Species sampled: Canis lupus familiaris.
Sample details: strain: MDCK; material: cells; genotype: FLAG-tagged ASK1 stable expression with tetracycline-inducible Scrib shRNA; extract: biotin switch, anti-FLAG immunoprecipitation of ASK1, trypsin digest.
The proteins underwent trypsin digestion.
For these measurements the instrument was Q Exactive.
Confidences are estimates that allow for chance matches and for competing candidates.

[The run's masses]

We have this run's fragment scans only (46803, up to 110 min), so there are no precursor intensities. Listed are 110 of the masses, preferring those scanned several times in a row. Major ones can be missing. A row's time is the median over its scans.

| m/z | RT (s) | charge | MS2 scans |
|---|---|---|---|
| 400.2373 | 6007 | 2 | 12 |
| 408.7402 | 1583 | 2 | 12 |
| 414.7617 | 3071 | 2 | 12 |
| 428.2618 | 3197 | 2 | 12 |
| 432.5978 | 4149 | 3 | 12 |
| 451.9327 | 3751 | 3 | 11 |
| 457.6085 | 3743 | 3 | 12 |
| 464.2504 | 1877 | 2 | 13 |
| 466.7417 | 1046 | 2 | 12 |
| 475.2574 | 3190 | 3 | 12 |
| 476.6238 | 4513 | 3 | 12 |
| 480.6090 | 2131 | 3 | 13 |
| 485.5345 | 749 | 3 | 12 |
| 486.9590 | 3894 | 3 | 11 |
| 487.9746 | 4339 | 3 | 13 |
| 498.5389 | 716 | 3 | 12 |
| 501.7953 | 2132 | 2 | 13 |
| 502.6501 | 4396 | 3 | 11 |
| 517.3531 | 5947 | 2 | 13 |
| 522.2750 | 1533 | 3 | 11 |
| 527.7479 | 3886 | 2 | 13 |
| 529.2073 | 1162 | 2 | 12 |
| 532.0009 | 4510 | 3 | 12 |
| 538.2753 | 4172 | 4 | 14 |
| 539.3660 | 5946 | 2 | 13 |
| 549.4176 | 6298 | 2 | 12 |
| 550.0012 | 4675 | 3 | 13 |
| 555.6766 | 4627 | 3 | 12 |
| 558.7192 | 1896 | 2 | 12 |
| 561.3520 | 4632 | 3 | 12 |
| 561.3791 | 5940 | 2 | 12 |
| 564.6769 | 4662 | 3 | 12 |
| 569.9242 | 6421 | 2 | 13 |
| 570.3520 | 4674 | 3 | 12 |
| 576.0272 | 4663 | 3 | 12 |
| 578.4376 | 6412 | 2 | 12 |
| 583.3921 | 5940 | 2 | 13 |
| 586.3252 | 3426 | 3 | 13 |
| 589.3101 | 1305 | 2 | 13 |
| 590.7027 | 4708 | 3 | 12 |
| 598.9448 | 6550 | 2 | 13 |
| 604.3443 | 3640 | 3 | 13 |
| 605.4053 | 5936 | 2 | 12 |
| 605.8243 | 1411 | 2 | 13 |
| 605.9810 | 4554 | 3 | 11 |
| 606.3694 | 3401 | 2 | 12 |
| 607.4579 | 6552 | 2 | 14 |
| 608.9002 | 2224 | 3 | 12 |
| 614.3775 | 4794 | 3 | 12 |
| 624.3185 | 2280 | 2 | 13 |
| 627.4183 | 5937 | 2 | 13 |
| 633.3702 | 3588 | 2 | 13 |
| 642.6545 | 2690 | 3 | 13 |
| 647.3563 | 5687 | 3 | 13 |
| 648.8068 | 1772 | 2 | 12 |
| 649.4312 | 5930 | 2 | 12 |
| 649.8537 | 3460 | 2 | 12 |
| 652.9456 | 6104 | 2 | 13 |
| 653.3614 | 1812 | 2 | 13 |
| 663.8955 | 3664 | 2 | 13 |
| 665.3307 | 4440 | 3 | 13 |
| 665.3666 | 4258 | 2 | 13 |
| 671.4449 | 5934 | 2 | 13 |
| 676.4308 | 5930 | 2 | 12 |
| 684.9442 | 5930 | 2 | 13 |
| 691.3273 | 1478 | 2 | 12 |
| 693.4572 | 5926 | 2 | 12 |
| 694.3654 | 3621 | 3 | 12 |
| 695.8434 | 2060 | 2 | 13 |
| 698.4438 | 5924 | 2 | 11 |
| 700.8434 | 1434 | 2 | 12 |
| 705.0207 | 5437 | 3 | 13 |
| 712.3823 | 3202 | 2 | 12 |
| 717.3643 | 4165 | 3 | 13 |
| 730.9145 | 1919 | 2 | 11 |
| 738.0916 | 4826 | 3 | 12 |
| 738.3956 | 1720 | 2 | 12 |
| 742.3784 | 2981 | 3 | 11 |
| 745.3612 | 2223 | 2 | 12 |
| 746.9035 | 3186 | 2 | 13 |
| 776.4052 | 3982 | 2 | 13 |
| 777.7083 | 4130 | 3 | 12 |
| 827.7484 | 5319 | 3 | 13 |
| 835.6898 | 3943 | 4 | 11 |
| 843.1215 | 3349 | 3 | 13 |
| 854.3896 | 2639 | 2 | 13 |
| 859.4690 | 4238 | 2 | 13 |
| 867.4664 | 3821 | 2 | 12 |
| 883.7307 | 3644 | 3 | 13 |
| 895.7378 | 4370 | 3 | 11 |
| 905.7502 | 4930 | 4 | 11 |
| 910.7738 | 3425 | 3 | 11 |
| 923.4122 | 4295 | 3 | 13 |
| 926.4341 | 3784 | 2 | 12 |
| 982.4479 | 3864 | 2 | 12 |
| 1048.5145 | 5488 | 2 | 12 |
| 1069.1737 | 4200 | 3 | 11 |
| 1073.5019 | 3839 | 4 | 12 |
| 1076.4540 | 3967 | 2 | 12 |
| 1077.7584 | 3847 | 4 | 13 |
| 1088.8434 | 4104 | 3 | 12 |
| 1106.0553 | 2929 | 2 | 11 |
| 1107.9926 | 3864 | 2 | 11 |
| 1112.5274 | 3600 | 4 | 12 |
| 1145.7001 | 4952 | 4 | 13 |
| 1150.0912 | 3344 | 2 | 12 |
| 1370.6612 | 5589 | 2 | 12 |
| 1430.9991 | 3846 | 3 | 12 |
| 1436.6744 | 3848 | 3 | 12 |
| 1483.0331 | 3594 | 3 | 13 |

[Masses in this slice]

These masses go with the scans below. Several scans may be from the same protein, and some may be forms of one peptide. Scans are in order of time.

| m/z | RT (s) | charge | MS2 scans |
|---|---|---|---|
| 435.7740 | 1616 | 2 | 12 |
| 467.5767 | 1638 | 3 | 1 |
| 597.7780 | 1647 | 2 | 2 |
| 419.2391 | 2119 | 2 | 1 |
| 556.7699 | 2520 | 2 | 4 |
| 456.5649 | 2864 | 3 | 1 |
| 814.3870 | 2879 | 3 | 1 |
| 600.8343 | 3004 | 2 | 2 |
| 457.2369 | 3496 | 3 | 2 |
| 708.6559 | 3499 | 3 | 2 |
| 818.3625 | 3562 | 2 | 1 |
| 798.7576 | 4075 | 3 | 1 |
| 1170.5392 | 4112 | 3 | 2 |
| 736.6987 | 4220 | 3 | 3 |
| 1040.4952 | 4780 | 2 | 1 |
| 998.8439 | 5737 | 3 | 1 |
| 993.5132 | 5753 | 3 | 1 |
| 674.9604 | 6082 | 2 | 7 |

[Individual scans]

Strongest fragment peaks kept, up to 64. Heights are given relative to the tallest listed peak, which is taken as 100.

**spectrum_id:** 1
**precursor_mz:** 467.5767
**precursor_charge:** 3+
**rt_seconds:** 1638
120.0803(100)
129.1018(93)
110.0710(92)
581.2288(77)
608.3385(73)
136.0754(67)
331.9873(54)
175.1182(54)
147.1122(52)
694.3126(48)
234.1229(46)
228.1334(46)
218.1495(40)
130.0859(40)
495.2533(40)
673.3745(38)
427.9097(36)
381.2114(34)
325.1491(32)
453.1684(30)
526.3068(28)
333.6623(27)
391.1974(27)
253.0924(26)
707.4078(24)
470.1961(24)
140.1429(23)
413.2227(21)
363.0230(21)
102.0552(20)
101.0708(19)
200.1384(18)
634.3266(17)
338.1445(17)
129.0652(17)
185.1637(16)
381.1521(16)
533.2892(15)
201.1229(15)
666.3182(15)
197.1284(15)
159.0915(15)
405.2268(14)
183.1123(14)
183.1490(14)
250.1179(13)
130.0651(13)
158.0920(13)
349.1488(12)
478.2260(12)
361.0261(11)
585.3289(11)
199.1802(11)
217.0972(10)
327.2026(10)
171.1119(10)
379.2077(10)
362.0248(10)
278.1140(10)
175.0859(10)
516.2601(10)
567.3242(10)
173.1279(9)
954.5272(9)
Likeliest peptide: AEHDQLVLNYAK
Assignment confidence: 0.99
Lower-ranked matches: none in contention
From: Lamin-B1 (LMNB1, A0A8C0PIY3)
Assignments: 101.07 is imm Q; 102.06 is imm E; 110.07 is imm H; 129.10 is y1-H2O; 130.09 is y1-NH3; 136.08 is imm Y; 147.11 is y1; 200.14 is y2-H2O; 201.12 is y2-NH3; 218.15 is y2; 327.20 is VLN internal; 338.14 is b3; 349.15 is NYA internal; 381.15 is HDQ internal; 381.21 is y3; 391.20 is LNY internal; 453.17 is b4; 478.23 is y4-NH3; 495.25 is y4; 581.23 is b5; 608.34 is y5; 666.32 is a6; 694.31 is b6; 707.41 is y6

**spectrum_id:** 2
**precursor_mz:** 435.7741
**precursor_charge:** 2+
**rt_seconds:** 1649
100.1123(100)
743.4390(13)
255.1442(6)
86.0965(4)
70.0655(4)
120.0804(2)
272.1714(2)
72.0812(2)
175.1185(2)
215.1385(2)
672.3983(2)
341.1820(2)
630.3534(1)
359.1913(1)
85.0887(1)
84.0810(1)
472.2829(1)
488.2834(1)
Likeliest peptide: no peptide assigned

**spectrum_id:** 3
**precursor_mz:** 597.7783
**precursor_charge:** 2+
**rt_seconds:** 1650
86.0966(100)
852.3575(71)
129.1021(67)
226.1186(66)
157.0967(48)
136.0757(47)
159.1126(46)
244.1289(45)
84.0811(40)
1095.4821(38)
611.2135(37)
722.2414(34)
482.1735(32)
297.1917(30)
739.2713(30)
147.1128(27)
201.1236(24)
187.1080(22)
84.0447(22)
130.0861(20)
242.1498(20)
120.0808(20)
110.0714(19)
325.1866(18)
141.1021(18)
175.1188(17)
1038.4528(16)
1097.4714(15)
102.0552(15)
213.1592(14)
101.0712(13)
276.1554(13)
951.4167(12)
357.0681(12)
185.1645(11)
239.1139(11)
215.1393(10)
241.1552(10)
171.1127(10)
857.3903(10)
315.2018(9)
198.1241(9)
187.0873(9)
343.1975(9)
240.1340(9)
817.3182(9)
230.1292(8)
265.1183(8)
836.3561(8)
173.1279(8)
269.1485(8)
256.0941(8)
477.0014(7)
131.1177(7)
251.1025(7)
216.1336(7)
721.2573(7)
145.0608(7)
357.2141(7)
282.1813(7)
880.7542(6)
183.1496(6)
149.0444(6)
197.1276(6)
Likeliest peptide: VGSVLQEGC[+45.9877]EK
Assignment confidence: 0.90
Lower-ranked matches: none in contention
From: Succinate dehydrogenase [ubiquinone] flavoprotein subunit, mitochondrial (SDHA, A0A8P0ND82)
Assignments: 84.04 is imm E-H2O; 84.08 is imm K-NH3; 86.10 is imm L/I; 101.07 is imm Q; 102.06 is imm E; 129.10 is a2; 130.09 is y1-NH3; 145.06 is GS internal; 147.11 is y1; 157.10 is b2; 159.11 is SV-CO internal; 185.16 is VL-CO internal; 187.11 is SV internal; 213.16 is VL internal; 216.13 is a3; 226.12 is b3-H2O; 242.15 is LQ internal; 244.13 is b3; 276.16 is y2; 315.20 is a4; 325.19 is b4-H2O; 343.20 is b4; 357.21 is GSVL internal; 482.17 is y4; 611.21 is y5; 721.26 is y6-H2O; 722.24 is y6-NH3; 739.27 is y6; 852.36 is y7; 1038.45 is y9; 1095.48 is y10

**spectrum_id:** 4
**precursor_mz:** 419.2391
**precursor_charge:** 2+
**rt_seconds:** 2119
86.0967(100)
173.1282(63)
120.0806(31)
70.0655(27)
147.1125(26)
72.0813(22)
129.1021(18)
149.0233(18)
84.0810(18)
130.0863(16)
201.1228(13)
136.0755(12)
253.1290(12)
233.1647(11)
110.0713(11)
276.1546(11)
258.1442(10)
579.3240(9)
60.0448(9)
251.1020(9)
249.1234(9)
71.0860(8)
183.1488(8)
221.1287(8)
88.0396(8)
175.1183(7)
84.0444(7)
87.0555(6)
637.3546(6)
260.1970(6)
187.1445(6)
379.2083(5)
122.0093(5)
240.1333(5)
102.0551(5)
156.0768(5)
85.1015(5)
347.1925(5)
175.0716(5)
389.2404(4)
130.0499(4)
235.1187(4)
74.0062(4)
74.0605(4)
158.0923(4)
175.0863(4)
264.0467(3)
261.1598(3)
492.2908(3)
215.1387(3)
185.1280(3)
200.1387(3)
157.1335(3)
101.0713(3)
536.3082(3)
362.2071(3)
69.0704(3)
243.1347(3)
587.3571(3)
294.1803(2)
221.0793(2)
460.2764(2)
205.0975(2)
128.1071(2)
Likeliest peptide: SLTFLEK
Assignment confidence: 0.98
Lower-ranked matches: none in contention
From: Torsin-1A-interacting protein 1 (TOR1AIP1, A0A8I3MKN8)
Assignments: 60.04 is a1; 74.06 is imm T; 84.04 is imm E-H2O; 84.08 is imm K-NH3; 86.10 is imm L/I; 102.06 is imm E; 120.08 is imm F; 129.10 is y1-H2O; 130.09 is y1-NH3; 147.11 is y1; 173.13 is a2; 187.14 is LT-CO internal; 201.12 is b2; 215.14 is LT internal; 221.13 is TF-CO internal; 233.16 is FL-CO internal; 243.13 is LE internal; 249.12 is TF internal; 258.14 is y2-H2O; 261.16 is FL internal; 276.15 is y2; 362.21 is LTF internal; 389.24 is y3; 536.31 is y4; 637.35 is y5

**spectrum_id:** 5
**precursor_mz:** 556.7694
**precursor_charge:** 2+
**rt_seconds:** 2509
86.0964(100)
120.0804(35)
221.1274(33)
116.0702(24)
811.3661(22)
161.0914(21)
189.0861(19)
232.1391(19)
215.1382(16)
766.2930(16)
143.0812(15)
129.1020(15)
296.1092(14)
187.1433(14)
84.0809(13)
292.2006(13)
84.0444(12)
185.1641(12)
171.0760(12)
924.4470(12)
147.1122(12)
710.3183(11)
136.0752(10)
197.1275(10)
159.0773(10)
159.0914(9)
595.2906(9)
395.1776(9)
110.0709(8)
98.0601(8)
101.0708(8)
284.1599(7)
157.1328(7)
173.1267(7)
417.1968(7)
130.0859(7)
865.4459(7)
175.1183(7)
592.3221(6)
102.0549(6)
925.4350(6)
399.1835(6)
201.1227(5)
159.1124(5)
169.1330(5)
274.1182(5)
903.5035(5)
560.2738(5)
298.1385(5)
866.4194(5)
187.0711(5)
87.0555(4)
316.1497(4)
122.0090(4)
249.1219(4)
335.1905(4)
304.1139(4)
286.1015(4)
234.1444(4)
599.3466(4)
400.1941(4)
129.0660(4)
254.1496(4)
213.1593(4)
Likeliest peptide: STLTDSLVC[+45.9877]K
Assignment confidence: 0.90
Lower-ranked matches: none in contention
From: Elongation factor 2 (EEF2, A0A8C0MEW3)
Assignments: 84.08 is imm K-NH3; 86.10 is imm L/I; 129.10 is y1-H2O; 130.09 is y1-NH3; 147.11 is y1; 161.09 is a2; 171.08 is b2-H2O; 189.09 is b2; 284.16 is b3-H2O; 286.10 is TDS-H2O internal; 296.11 is y2; 298.14 is DSL-H2O internal; 304.11 is TDS internal; 316.15 is DSL internal; 395.18 is y3; 417.20 is LTDS internal; 595.29 is y5; 710.32 is y6; 811.37 is y7; 924.45 is y8

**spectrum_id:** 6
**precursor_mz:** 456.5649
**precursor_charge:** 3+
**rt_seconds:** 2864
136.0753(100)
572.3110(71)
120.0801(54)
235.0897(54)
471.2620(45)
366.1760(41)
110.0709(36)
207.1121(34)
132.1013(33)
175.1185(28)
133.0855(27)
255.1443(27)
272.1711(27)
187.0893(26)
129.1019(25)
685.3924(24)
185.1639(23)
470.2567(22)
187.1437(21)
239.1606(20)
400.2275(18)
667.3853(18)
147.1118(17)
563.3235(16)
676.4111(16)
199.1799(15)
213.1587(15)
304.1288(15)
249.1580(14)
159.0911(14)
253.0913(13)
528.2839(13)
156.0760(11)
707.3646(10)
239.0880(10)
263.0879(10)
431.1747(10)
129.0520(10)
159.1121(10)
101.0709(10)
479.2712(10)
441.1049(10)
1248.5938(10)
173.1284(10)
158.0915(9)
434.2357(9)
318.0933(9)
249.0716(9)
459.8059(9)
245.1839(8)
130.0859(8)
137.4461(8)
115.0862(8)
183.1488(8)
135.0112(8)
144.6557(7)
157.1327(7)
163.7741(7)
Likeliest peptide: C[+45.9877]LYASVLTAQPR
Assignment confidence: 0.90
Lower-ranked matches: none in contention
From: Elongation factor 2 (EEF2, A0A8C0MEW3)
Assignments: 101.07 is imm Q; 136.08 is imm Y; 158.09 is y1-NH3; 175.12 is y1; 235.09 is a2; 255.14 is y2-NH3; 263.09 is b2; 272.17 is y2; 400.23 is y3; 471.26 is y4; 572.31 is y5; 667.39 is y6-H2O; 685.39 is y6

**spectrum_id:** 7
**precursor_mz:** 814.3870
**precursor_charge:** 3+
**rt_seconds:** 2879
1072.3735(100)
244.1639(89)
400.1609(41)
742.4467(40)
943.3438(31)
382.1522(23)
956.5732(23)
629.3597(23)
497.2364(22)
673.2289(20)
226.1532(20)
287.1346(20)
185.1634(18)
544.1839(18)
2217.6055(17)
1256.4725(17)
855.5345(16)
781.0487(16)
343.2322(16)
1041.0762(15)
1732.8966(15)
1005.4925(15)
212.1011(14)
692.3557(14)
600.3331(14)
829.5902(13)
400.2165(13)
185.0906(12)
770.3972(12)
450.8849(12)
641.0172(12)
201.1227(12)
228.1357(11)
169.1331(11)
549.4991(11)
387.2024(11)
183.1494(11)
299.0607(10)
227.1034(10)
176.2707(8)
Likeliest peptide: DFHPSDEDEPSTQTILSQAVPK
Assignment confidence: 0.90
Lower-ranked matches: none in contention
From: Torsin-1A-interacting protein 1 (TOR1AIP1, A0A8I3MKN8)
Assignments: 185.09 is PS internal; 201.12 is LS internal; 226.15 is y2-H2O; 227.10 is EP internal; 244.16 is y2; 287.13 is SQA internal; 343.23 is y3; 382.15 is b3-H2O; 400.16 is b3; 400.22 is LSQA internal; 544.18 is PSDED internal; 629.36 is y6; 673.23 is PSDEDE internal; 742.45 is y7; 855.53 is y8; 943.34 is b8; 956.57 is y9; 1072.37 is b9; 1256.47 is b11

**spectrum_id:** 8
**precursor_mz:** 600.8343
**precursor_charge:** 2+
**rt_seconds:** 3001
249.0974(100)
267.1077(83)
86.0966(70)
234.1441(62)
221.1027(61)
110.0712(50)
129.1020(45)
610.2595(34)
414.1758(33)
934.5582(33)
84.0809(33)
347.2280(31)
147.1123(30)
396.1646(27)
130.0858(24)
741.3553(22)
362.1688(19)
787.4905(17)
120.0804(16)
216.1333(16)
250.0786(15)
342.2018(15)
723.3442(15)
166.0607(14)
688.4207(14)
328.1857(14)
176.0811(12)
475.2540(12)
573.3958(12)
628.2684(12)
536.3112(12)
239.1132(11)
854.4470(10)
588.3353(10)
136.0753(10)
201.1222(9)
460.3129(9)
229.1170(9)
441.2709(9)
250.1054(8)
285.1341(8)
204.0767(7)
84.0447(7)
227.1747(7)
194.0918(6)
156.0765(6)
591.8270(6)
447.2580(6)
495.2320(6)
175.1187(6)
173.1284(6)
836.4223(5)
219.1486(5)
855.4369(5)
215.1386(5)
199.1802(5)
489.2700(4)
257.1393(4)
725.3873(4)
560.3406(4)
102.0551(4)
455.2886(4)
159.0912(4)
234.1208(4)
Likeliest peptide: LTYIPEHISK
Assignment confidence: 0.60
Lower-ranked matches: none in contention
From: Leucine rich repeats and IQ motif containing 4 (LRRIQ4, A0A8C0PIP5), if the peptide is right
Assignments: 84.04 is imm E-H2O; 84.08 is imm K-NH3; 86.10 is imm L/I; 102.06 is imm E; 110.07 is imm H; 129.10 is y1-H2O; 130.09 is y1-NH3; 136.08 is imm Y; 147.11 is y1; 215.14 is b2; 216.13 is y2-H2O; 234.14 is y2; 347.23 is y3; 475.25 is TYIP internal; 560.34 is a5; 588.34 is b5; 591.83 is prec-H2O 2+; 836.42 is b7-H2O

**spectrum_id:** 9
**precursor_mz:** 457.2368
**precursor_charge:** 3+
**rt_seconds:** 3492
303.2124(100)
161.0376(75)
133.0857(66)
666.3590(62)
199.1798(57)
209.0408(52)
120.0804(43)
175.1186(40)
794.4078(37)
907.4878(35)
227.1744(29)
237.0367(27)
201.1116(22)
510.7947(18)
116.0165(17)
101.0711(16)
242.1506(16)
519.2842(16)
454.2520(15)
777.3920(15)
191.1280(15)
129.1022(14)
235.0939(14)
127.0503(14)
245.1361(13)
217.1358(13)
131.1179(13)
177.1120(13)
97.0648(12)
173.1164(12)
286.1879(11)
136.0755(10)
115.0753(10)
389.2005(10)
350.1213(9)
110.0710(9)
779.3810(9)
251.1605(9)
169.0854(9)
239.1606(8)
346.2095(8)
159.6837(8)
Likeliest peptide: SC[+45.9877]LLLQFTDKR
Assignment confidence: 0.90
Lower-ranked matches: none in contention
From: Ras-related protein Rab-2A (RAB2A, P61105)
Assignments: 101.07 is imm Q; 120.08 is imm F; 175.12 is y1; 199.18 is LL-CO internal; 201.11 is y3-NH3 2+; 209.04 is a2; 227.17 is LL internal; 237.04 is b2; 242.15 is LQ internal; 286.19 is y2-NH3; 303.21 is y2; 350.12 is b3; 389.20 is y6-NH3 2+; 454.25 is y7 2+; 510.79 is y8 2+; 519.28 is y4; 666.36 is y5; 777.39 is y6-NH3; 794.41 is y6; 907.49 is y7

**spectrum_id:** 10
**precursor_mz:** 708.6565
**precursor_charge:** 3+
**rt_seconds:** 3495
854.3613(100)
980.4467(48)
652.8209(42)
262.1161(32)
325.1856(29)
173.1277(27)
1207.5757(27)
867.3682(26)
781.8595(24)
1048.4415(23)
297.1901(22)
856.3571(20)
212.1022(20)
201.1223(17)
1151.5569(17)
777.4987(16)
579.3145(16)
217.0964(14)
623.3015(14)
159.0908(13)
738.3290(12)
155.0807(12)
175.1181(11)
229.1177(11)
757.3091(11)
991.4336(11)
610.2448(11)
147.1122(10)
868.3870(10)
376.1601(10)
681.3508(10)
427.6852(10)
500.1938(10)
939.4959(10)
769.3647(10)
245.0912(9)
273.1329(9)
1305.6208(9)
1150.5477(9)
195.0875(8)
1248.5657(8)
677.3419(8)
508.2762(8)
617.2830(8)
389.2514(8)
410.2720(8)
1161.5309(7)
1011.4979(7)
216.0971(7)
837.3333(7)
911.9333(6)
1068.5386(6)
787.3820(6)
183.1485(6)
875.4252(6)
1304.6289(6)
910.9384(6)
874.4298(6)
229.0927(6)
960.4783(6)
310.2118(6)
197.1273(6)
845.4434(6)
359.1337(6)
Likeliest peptide: FNNWGGSLSLGHPFGATGC[+45.9877]R
Assignment confidence: 0.90
Lower-ranked matches: none in contention
From: Trifunctional enzyme subunit beta, mitochondrial (HADHB, A0A8C0QIR3)
Assignments: 159.09 is imm W; 175.12 is y1; 245.09 is b2-NH3; 262.12 is b2; 359.13 is b3-NH3; 376.16 is b3; 427.69 is y8 2+; 610.24 is y6; 757.31 is y7; 781.86 is y16 2+; 837.33 is y8-NH3; 854.36 is y8; 1048.44 is y10; 1161.53 is y11; 1248.57 is y12

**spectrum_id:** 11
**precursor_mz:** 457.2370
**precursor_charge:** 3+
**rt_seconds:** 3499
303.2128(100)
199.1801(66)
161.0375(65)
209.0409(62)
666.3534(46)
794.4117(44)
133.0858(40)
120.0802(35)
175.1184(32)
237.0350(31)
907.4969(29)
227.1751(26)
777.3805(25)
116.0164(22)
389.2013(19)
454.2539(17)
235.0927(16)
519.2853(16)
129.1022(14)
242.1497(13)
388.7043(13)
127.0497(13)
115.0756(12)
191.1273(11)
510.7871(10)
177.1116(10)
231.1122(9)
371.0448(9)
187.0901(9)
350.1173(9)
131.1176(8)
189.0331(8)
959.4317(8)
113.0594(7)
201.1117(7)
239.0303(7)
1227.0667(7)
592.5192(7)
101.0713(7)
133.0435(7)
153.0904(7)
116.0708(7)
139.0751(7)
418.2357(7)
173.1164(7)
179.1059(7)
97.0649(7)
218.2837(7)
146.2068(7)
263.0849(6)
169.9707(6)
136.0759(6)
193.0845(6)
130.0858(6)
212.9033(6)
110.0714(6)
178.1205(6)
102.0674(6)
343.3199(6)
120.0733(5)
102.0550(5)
Same precursor as scan 9 and at about the same time. Shared peaks include that scan's y1, y2, y4, y5, y6, y7, y7 2+ and y8 2+.
Likeliest peptide: SC[+45.9877]LLLQFTDKR
Assignment confidence: 0.90
Lower-ranked matches: none in contention
From: Ras-related protein Rab-2A (RAB2A, P61105)
Assignments: 101.07 is imm Q; 120.08 is imm F; 175.12 is y1; 199.18 is LL-CO internal; 201.11 is y3-NH3 2+; 209.04 is a2; 227.18 is LL internal; 235.09 is C[+45.9877]L-CO internal; 237.04 is b2; 242.15 is LQ internal; 263.08 is C[+45.9877]L internal; 303.21 is y2; 350.12 is b3; 388.70 is y6-H2O 2+; 389.20 is y6-NH3 2+; 418.24 is y3; 454.25 is y7 2+; 510.79 is y8 2+; 519.29 is y4; 666.35 is y5; 777.38 is y6-NH3; 794.41 is y6; 907.50 is y7

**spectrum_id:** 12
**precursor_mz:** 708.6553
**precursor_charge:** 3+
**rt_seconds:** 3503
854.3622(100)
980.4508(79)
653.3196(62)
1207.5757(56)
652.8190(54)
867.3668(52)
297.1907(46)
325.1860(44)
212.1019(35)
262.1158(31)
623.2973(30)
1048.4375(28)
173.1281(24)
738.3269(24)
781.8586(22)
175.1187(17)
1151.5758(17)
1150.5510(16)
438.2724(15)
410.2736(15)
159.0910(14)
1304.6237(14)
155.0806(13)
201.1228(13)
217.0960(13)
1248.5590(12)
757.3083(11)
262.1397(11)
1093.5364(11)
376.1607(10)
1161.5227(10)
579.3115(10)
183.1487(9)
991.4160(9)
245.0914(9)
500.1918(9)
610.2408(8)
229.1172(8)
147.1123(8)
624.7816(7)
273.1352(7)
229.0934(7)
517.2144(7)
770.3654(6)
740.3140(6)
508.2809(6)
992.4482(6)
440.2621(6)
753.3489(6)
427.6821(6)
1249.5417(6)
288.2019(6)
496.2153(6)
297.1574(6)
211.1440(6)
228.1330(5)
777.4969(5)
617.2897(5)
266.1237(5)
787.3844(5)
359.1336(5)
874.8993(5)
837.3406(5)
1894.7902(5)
The same precursor as scan 10 and at about the same time. The peaks in common include scan 10's y6, y7, y8, y8 2+, y10, y11, y12 and y16 2+.
Likeliest peptide: FNNWGGSLSLGHPFGATGC[+45.9877]R
Assignment confidence: 0.90
Lower-ranked matches: none in contention
From: Trifunctional enzyme subunit beta, mitochondrial (HADHB, A0A8C0QIR3)
Assignments: 159.09 is imm W; 175.12 is y1; 245.09 is b2-NH3; 262.12 is b2; 359.13 is b3-NH3; 376.16 is b3; 427.68 is y8 2+; 496.22 is y9 2+; 610.24 is y6; 624.78 is y12 2+; 753.35 is y15 2+; 757.31 is y7; 781.86 is y16 2+; 837.34 is y8-NH3; 854.36 is y8; 874.90 is y17 2+; 991.42 is y9; 1048.44 is y10; 1161.52 is y11; 1248.56 is y12

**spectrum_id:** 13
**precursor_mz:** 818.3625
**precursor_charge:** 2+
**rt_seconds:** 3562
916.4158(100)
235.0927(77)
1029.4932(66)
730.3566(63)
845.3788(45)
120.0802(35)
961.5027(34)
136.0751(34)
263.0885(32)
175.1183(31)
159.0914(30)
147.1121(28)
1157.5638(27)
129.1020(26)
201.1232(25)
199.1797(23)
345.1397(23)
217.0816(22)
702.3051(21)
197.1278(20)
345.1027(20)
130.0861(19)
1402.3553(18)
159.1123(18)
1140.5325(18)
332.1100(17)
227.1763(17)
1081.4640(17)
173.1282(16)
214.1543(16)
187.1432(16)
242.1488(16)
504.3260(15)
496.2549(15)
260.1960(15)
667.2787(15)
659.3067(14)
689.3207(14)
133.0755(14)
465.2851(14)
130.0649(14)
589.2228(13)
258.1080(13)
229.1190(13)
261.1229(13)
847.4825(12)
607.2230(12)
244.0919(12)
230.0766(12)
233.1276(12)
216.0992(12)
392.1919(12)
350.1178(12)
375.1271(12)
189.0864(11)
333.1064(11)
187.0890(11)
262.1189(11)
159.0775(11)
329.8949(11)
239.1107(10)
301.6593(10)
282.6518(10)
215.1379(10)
Likeliest peptide: C[+45.9877]LSEQIADAYSSFR
Assignment confidence: 0.90
Lower-ranked matches: none in contention
From: Torsin-1A-interacting protein 1 (TOR1AIP1, A0A8I3MKN8)
Assignments: 120.08 is imm F; 136.08 is imm Y; 173.13 is LS-CO internal; 175.12 is y1; 189.09 is SE-CO internal; 201.12 is LS internal; 214.15 is QI-CO internal; 217.08 is SE internal; 235.09 is a2; 242.15 is QI internal; 258.11 is EQ internal; 263.09 is b2; 332.11 is b3-H2O; 345.14 is SEQ internal; 350.12 is b3; 392.19 is y3-NH3; 496.25 is y4; 607.22 is b5; 659.31 is y5; 702.31 is b6-H2O; 730.36 is y6; 845.38 is y7; 916.42 is y8; 1029.49 is y9; 1140.53 is y10-NH3; 1157.56 is y10

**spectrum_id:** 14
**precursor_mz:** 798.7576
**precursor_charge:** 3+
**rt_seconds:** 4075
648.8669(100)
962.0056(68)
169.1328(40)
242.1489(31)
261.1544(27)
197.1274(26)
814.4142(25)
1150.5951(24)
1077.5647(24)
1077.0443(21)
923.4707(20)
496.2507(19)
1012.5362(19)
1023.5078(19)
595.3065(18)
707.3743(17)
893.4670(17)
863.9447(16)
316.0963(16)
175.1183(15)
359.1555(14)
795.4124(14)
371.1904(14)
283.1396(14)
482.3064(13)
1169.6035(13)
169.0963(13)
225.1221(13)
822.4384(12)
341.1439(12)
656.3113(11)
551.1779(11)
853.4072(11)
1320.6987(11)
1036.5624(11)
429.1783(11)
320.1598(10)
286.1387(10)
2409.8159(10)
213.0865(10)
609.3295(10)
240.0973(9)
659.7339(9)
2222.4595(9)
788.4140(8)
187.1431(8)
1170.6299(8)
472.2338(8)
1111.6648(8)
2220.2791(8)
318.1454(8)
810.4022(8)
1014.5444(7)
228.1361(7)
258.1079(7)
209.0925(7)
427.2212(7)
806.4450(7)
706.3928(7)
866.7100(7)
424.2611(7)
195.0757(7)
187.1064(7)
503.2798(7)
Likeliest peptide: IQETPVVSEDPVISLC[+45.9877]RPPLR
Assignment confidence: 0.90
Lower-ranked matches: none in contention
From: Torsin-1A-interacting protein 1 (TOR1AIP1, A0A8I3MKN8)
Assignments: 175.12 is y1; 225.12 is b2-NH3; 242.15 is b2; 341.14 is QET-H2O internal; 359.16 is QET internal; 371.19 is b3; 472.23 is b4; 482.31 is y4; 648.87 is y11 2+; 706.39 is y12 2+; 814.41 is y14 2+; 863.94 is y15 2+; 962.01 is y17 2+; 1012.54 is y18 2+; 1077.04 is y19 2+

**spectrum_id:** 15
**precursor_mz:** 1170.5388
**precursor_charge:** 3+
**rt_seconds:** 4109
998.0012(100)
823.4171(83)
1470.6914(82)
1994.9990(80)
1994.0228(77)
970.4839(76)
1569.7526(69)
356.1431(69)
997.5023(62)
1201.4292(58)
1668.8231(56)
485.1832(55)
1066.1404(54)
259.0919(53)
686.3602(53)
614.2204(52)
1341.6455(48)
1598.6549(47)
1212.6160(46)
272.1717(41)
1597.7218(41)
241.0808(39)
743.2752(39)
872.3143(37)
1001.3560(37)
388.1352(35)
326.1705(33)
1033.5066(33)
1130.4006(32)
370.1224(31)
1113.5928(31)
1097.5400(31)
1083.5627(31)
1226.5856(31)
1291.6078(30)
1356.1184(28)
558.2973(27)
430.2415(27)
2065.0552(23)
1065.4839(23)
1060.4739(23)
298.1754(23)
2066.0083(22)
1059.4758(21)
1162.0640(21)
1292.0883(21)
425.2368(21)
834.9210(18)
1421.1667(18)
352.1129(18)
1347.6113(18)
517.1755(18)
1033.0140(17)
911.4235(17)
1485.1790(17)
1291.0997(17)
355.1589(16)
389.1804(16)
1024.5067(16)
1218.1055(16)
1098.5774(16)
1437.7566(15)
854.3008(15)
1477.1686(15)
Likeliest peptide: TTIPEEEEEEEEAPEVVVEEELFHQQGTPR
Assignment confidence: 0.99
Lower-ranked matches: none in contention
From: Lamin-B1 (LMNB1, A0A8C0PIY3)
Assignments: 241.08 is EE-H2O internal; 259.09 is EE internal; 272.17 is y2; 298.18 is b3-H2O; 326.17 is PEV internal; 356.14 is PEE internal; 370.12 is EEE-H2O internal; 388.14 is EEE internal; 425.24 is PEVV internal; 430.24 is y4; 517.18 is EEEE internal; 558.30 is y5; 686.36 is y6; 743.28 is PEEEEE internal; 823.42 is y7; 834.92 is y14 2+; 970.48 is y8; 997.50 is y17 2+; 998.00 is y17 2+ iso1; 1024.51 is y18-NH3 2+; 1033.01 is y18 2+; 1033.51 is y18 2+ iso1; 1065.48 is y27 3+; 1083.56 is y9; 1097.54 is y19 2+; 1162.06 is y20 2+; 1212.62 is y10; 1226.59 is y21 2+; 1291.10 is y22 2+; 1291.61 is y22 2+ iso1; 1341.65 is y11; 1470.69 is y12; 1569.75 is y13; 1597.72 is y27 2+; 1668.82 is y14; 1994.02 is y17; 2065.06 is y18

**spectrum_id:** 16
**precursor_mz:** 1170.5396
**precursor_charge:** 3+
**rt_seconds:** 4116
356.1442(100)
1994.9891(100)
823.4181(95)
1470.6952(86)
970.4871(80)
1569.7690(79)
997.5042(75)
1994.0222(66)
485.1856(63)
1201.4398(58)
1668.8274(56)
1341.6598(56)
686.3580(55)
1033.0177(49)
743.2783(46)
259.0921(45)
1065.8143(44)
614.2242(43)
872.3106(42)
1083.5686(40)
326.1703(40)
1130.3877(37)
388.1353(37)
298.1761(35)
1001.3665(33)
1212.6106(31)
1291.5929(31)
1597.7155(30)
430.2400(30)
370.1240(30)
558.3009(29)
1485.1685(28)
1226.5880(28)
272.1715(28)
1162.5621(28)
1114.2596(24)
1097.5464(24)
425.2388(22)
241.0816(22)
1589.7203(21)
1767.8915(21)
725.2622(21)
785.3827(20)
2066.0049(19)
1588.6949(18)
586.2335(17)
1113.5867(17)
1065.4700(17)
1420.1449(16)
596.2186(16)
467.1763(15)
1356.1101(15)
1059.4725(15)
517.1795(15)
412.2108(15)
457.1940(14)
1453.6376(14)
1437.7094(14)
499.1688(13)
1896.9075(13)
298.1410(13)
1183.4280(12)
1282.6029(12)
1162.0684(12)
Same precursor as scan 15 and at about the same time. Recurring here: that scan's y14, y17, y17 2+, y18 2+, y19 2+, y20 2+, y21 2+ and y27 2+.
Likeliest peptide: TTIPEEEEEEEEAPEVVVEEELFHQQGTPR
Assignment confidence: 0.99
Lower-ranked matches: none in contention
From: Lamin-B1 (LMNB1, A0A8C0PIY3)
Assignments: 241.08 is EE-H2O internal; 259.09 is EE internal; 272.17 is y2; 298.14 is EAP internal; 298.18 is b3-H2O; 326.17 is PEV internal; 356.14 is PEE internal; 370.12 is EEE-H2O internal; 388.14 is EEE internal; 412.21 is y7 2+; 425.24 is PEVV internal; 430.24 is y4; 485.19 is PEEE internal; 517.18 is EEEE internal; 558.30 is y5; 686.36 is y6; 785.38 is y13 2+; 823.42 is y7; 970.49 is y8; 997.50 is y17 2+; 1033.02 is y18 2+; 1083.57 is y9; 1097.55 is y19 2+; 1162.07 is y20 2+; 1162.56 is y20 2+ iso1; 1212.61 is y10; 1226.59 is y21 2+; 1282.60 is y22-NH3 2+; 1341.66 is y11; 1420.14 is y24 2+; 1470.70 is y12; 1569.77 is y13; 1588.69 is y27-H2O 2+; 1597.72 is y27 2+; 1668.83 is y14; 1767.89 is y15; 1994.02 is y17

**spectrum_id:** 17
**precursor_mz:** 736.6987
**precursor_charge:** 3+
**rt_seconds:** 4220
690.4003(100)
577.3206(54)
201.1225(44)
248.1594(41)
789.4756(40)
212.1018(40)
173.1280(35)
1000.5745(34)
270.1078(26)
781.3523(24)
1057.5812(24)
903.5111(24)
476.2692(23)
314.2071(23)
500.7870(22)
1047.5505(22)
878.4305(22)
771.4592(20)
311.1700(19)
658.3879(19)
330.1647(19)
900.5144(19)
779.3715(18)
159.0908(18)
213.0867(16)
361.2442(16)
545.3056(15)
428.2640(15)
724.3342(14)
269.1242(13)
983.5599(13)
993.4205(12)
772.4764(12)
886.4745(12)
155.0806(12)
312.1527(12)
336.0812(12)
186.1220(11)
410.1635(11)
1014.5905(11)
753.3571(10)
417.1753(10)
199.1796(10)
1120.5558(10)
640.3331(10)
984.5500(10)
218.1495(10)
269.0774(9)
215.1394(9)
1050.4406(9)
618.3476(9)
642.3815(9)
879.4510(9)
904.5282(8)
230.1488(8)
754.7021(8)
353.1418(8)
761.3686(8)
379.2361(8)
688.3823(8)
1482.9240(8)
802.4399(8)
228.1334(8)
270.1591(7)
Likeliest peptide: KIWC[+45.9877]FGPDGTGPNVLTDITK
Assignment confidence: 0.90
Lower-ranked matches: none in contention
From: Elongation factor 2 (EEF2, A0A8C0MEW3)
Assignments: 155.08 is GP internal; 159.09 is imm W; 212.10 is PN internal; 213.09 is PD internal; 215.14 is LT internal; 230.15 is y2-H2O; 248.16 is y2; 269.12 is GPN internal; 270.11 is GPD internal; 311.17 is PNV internal; 312.15 is LTD-H2O internal; 314.21 is VLT internal; 330.16 is LTD internal; 336.08 is WC[+45.9877] internal; 361.24 is y3; 417.18 is FGPD internal; 428.26 is b3; 476.27 is y4; 500.79 is y9 2+; 577.32 is y5; 690.40 is y6; 724.33 is b5; 753.36 is a6; 771.46 is y7-H2O; 781.35 is b6; 789.48 is y7; 886.47 is y8-NH3; 903.51 is y8; 993.42 is b8; 1000.57 is y9; 1050.44 is b9; 1057.58 is y10

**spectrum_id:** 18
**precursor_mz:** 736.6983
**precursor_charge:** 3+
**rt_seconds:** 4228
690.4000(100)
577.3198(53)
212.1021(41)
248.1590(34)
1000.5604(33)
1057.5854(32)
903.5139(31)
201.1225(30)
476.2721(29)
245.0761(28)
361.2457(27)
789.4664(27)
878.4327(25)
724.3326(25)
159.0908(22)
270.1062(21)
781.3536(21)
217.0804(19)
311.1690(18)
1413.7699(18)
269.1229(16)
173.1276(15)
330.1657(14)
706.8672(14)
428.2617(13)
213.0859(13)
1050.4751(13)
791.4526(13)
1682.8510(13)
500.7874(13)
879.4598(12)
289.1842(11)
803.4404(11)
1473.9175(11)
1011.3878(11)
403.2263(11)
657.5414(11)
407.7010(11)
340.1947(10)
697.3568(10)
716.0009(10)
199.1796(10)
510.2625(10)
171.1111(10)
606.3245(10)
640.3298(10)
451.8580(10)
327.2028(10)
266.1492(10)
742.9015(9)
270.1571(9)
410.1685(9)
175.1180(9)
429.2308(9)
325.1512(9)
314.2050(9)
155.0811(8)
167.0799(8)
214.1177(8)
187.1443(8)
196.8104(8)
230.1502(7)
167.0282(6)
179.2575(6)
The same precursor as scan 17 and at about the same time. The peaks in common include scan 17's y4, y5, y6, y7, y8, y9, y9 2+ and y10.
Likeliest peptide: KIWC[+45.9877]FGPDGTGPNVLTDITK
Assignment confidence: 0.90
Lower-ranked matches: none in contention
From: Elongation factor 2 (EEF2, A0A8C0MEW3)
Assignments: 155.08 is GP internal; 159.09 is imm W; 212.10 is PN internal; 213.09 is PD internal; 214.12 is NV internal; 217.08 is TD internal; 230.15 is y2-H2O; 248.16 is y2; 269.12 is GPN internal; 270.11 is GPD internal; 311.17 is PNV internal; 314.21 is VLT internal; 327.20 is NVL internal; 330.17 is LTD internal; 361.25 is y3; 428.26 is b3; 429.23 is VLTD internal; 476.27 is y4; 500.79 is y9 2+; 577.32 is y5; 640.33 is PNVLTD internal; 690.40 is y6; 724.33 is b5; 781.35 is b6; 789.47 is y7; 903.51 is y8; 1000.56 is y9; 1057.59 is y10

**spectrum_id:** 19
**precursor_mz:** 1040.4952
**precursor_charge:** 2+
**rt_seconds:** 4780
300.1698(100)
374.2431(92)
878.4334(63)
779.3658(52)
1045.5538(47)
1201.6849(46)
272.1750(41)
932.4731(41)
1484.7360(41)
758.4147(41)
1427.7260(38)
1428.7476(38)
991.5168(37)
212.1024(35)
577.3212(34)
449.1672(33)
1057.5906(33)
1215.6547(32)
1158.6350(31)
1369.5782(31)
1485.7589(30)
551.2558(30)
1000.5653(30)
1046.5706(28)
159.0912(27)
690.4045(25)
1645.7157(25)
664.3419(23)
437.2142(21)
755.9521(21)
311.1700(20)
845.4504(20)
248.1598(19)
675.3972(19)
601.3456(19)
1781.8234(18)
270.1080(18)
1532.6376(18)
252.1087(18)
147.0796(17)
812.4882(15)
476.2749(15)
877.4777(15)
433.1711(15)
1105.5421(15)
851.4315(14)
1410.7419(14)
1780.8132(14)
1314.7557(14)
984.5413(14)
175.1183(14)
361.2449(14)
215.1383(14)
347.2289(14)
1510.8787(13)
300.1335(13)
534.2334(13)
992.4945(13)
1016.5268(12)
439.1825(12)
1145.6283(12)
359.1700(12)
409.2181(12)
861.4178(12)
Relative to scan 18, the neutral mass is about 128.10 Da lighter. Recurring here: scan 18's y2, y3, y4, y5, y6, y9 and y10. Moved by the same mass: scan 18's b3 to 300.17 (b2 here).
Likeliest peptide: IWC[+45.9877]FGPDGTGPNVLTDITK
Assignment confidence: 0.90
Lower-ranked matches: none in contention
From: Elongation factor 2 (EEF2, A0A8C0MEW3)
Assignments: 159.09 is imm W; 248.16 is y2; 270.11 is GPD internal; 272.18 is a2; 300.17 is b2; 311.17 is PNV internal; 361.24 is y3; 449.17 is b3; 476.27 is y4; 577.32 is y5; 690.40 is y6; 1000.57 is y9; 1057.59 is y10; 1158.64 is y11; 1215.65 is y12; 1427.73 is y14; 1484.74 is y15; 1780.81 is y17; 1781.82 is y17 iso1

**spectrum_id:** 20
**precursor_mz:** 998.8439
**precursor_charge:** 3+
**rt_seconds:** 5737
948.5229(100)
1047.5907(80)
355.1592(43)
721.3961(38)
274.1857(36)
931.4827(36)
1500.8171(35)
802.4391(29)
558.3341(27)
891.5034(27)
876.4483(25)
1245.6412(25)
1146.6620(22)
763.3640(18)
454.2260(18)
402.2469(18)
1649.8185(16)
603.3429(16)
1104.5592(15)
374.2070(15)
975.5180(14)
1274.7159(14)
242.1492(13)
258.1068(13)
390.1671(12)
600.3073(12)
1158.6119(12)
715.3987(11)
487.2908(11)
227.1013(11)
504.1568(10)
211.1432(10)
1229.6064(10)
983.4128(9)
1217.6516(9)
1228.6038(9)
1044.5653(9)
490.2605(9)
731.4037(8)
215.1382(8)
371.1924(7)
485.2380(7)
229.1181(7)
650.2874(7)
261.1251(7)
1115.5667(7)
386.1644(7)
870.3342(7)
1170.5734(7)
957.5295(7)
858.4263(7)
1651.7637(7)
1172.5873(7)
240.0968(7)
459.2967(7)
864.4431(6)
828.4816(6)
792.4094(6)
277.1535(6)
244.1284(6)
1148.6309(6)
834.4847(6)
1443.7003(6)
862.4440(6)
Likeliest peptide: LM[+15.9949]EPIYLVEIQC[+45.9877]PEQVVGGIYGVLNR
Assignment confidence: 0.90
Lower-ranked matches: none in contention
From: Elongation factor 2 (EEF2, A0A8C0MEW3)
Assignments: 211.14 is PI internal; 227.10 is EP internal; 229.12 is VE internal; 240.10 is EQ-H2O internal; 242.15 is IQ internal; 258.11 is EQ internal; 261.13 is b2; 277.15 is IY internal; 355.16 is PEQ internal; 371.19 is EIQ internal; 374.21 is PIY internal; 390.17 is b3; 402.25 is y3; 454.23 is PEQV internal; 487.29 is PIYL internal; 504.16 is QC[+45.9877]PE internal; 558.33 is y5; 600.31 is b5; 715.40 is PIYLVE internal; 721.40 is y6; 763.36 is b6; 834.48 is y7; 858.43 is b7-H2O; 876.45 is b7; 891.50 is y8; 931.48 is y9-NH3; 948.52 is y9; 975.52 is b8; 1047.59 is y10; 1104.56 is b9; 1146.66 is y11; 1217.65 is b10; 1245.64 is y22-H2O 2+; 1274.72 is y12; 1500.82 is y14; 1649.82 is y15

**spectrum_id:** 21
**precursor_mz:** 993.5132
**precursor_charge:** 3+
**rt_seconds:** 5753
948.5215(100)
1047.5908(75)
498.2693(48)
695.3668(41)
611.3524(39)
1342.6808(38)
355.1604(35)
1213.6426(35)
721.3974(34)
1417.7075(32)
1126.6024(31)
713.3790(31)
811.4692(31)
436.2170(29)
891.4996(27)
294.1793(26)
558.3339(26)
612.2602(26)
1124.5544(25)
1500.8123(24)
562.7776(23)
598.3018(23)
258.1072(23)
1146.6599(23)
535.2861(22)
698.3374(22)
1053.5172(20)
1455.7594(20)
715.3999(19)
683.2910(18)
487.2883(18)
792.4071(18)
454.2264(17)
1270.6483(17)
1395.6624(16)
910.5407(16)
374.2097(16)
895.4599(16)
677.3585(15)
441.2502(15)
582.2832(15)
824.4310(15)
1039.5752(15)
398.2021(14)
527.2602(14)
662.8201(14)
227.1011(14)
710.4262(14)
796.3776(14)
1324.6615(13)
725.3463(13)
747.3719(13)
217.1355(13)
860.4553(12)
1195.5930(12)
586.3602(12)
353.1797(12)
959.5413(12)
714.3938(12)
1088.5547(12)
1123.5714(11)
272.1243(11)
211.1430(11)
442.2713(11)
Relative to scan 20, this peptide measures about 15.99 Da lighter. Shared peaks include scan 20's y5, y6, y8, y9, y10, y11 and y14. Shifted by that mass: scan 20's b6 to 747.37, b7 to 860.46.
Likeliest peptide: LMEPIYLVEIQC[+45.9877]PEQVVGGIYGVLNR
Assignment confidence: 0.90
Lower-ranked matches: none in contention
From: Elongation factor 2 (EEF2, A0A8C0MEW3)
Assignments: 217.14 is a2; 355.16 is PEQ internal; 454.23 is PEQV internal; 487.29 is PIYL internal; 558.33 is y5; 586.36 is PIYLV internal; 715.40 is PIYLVE internal; 721.40 is y6; 747.37 is b6; 860.46 is b7; 891.50 is y8; 948.52 is y9; 1047.59 is y10; 1146.66 is y11; 1500.81 is y14

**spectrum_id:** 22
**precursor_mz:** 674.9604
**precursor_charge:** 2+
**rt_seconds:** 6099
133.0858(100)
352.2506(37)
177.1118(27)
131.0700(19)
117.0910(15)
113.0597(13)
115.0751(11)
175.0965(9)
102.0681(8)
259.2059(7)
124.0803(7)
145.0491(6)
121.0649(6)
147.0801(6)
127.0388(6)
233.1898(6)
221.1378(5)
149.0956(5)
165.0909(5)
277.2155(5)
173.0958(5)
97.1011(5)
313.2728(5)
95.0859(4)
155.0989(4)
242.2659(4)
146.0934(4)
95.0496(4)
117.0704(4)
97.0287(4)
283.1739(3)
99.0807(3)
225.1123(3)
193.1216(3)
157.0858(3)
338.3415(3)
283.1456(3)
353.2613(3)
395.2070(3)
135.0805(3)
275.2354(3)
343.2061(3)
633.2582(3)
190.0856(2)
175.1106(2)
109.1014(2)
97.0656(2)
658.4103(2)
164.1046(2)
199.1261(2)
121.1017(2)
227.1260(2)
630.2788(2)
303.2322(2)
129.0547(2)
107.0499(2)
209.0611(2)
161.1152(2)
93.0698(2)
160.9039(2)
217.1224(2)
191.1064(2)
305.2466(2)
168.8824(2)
Likeliest peptide: no reliable match

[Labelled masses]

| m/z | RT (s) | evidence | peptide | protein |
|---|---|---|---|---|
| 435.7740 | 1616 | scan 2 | unassigned | - |
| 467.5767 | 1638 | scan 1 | AEHDQLVLNYAK | LMNB1 |
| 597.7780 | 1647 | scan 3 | VGSVLQEGC[+45.9877]EK | SDHA |
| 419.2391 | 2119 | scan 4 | SLTFLEK | TOR1AIP1 |
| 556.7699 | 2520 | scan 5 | STLTDSLVC[+45.9877]K | EEF2 |
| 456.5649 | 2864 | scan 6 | C[+45.9877]LYASVLTAQPR | EEF2 |
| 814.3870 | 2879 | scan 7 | DFHPSDEDEPSTQTILSQAVPK | TOR1AIP1 |
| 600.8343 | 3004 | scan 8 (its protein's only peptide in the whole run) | LTYIPEHISK (uncertain) | LRRIQ4, if the peptide is right (rests on one peptide) |
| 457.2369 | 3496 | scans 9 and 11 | SC[+45.9877]LLLQFTDKR | RAB2A |
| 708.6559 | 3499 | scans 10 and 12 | FNNWGGSLSLGHPFGATGC[+45.9877]R | HADHB |
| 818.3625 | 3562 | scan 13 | C[+45.9877]LSEQIADAYSSFR | TOR1AIP1 |
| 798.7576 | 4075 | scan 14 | IQETPVVSEDPVISLC[+45.9877]RPPLR | TOR1AIP1 |
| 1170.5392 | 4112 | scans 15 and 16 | TTIPEEEEEEEEAPEVVVEEELFHQQGTPR | LMNB1 |
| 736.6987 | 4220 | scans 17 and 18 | KIWC[+45.9877]FGPDGTGPNVLTDITK | EEF2 |
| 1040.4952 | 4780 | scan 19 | IWC[+45.9877]FGPDGTGPNVLTDITK | EEF2 |
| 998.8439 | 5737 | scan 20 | LM[+15.9949]EPIYLVEIQC[+45.9877]PEQVVGGIYGVLNR | EEF2 |
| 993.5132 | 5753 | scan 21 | LMEPIYLVEIQC[+45.9877]PEQVVGGIYGVLNR | EEF2 |
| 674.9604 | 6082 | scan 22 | unassigned | - |

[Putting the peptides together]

- Scans 1, 15 and 16: 2 peptides of Lamin-B1 (LMNB1, A0A8C0PIY3). These scans cover residues 112-123 and 548-577 of its 586 residues.
- Scans 4, 7, 13 and 14: 4 peptides of Torsin-1A-interacting protein 1 (TOR1AIP1, A0A8I3MKN8). These scans cover residues 155-176, 182-202, 422-428 and 456-469 of its 615 residues.
- Scans 5, 6, 17, 18, 19, 20 and 21: 5 peptides of Elongation factor 2 (EEF2, A0A8C0MEW3). These scans cover residues 33-42, 648-667 and 728-765 of its 858 residues.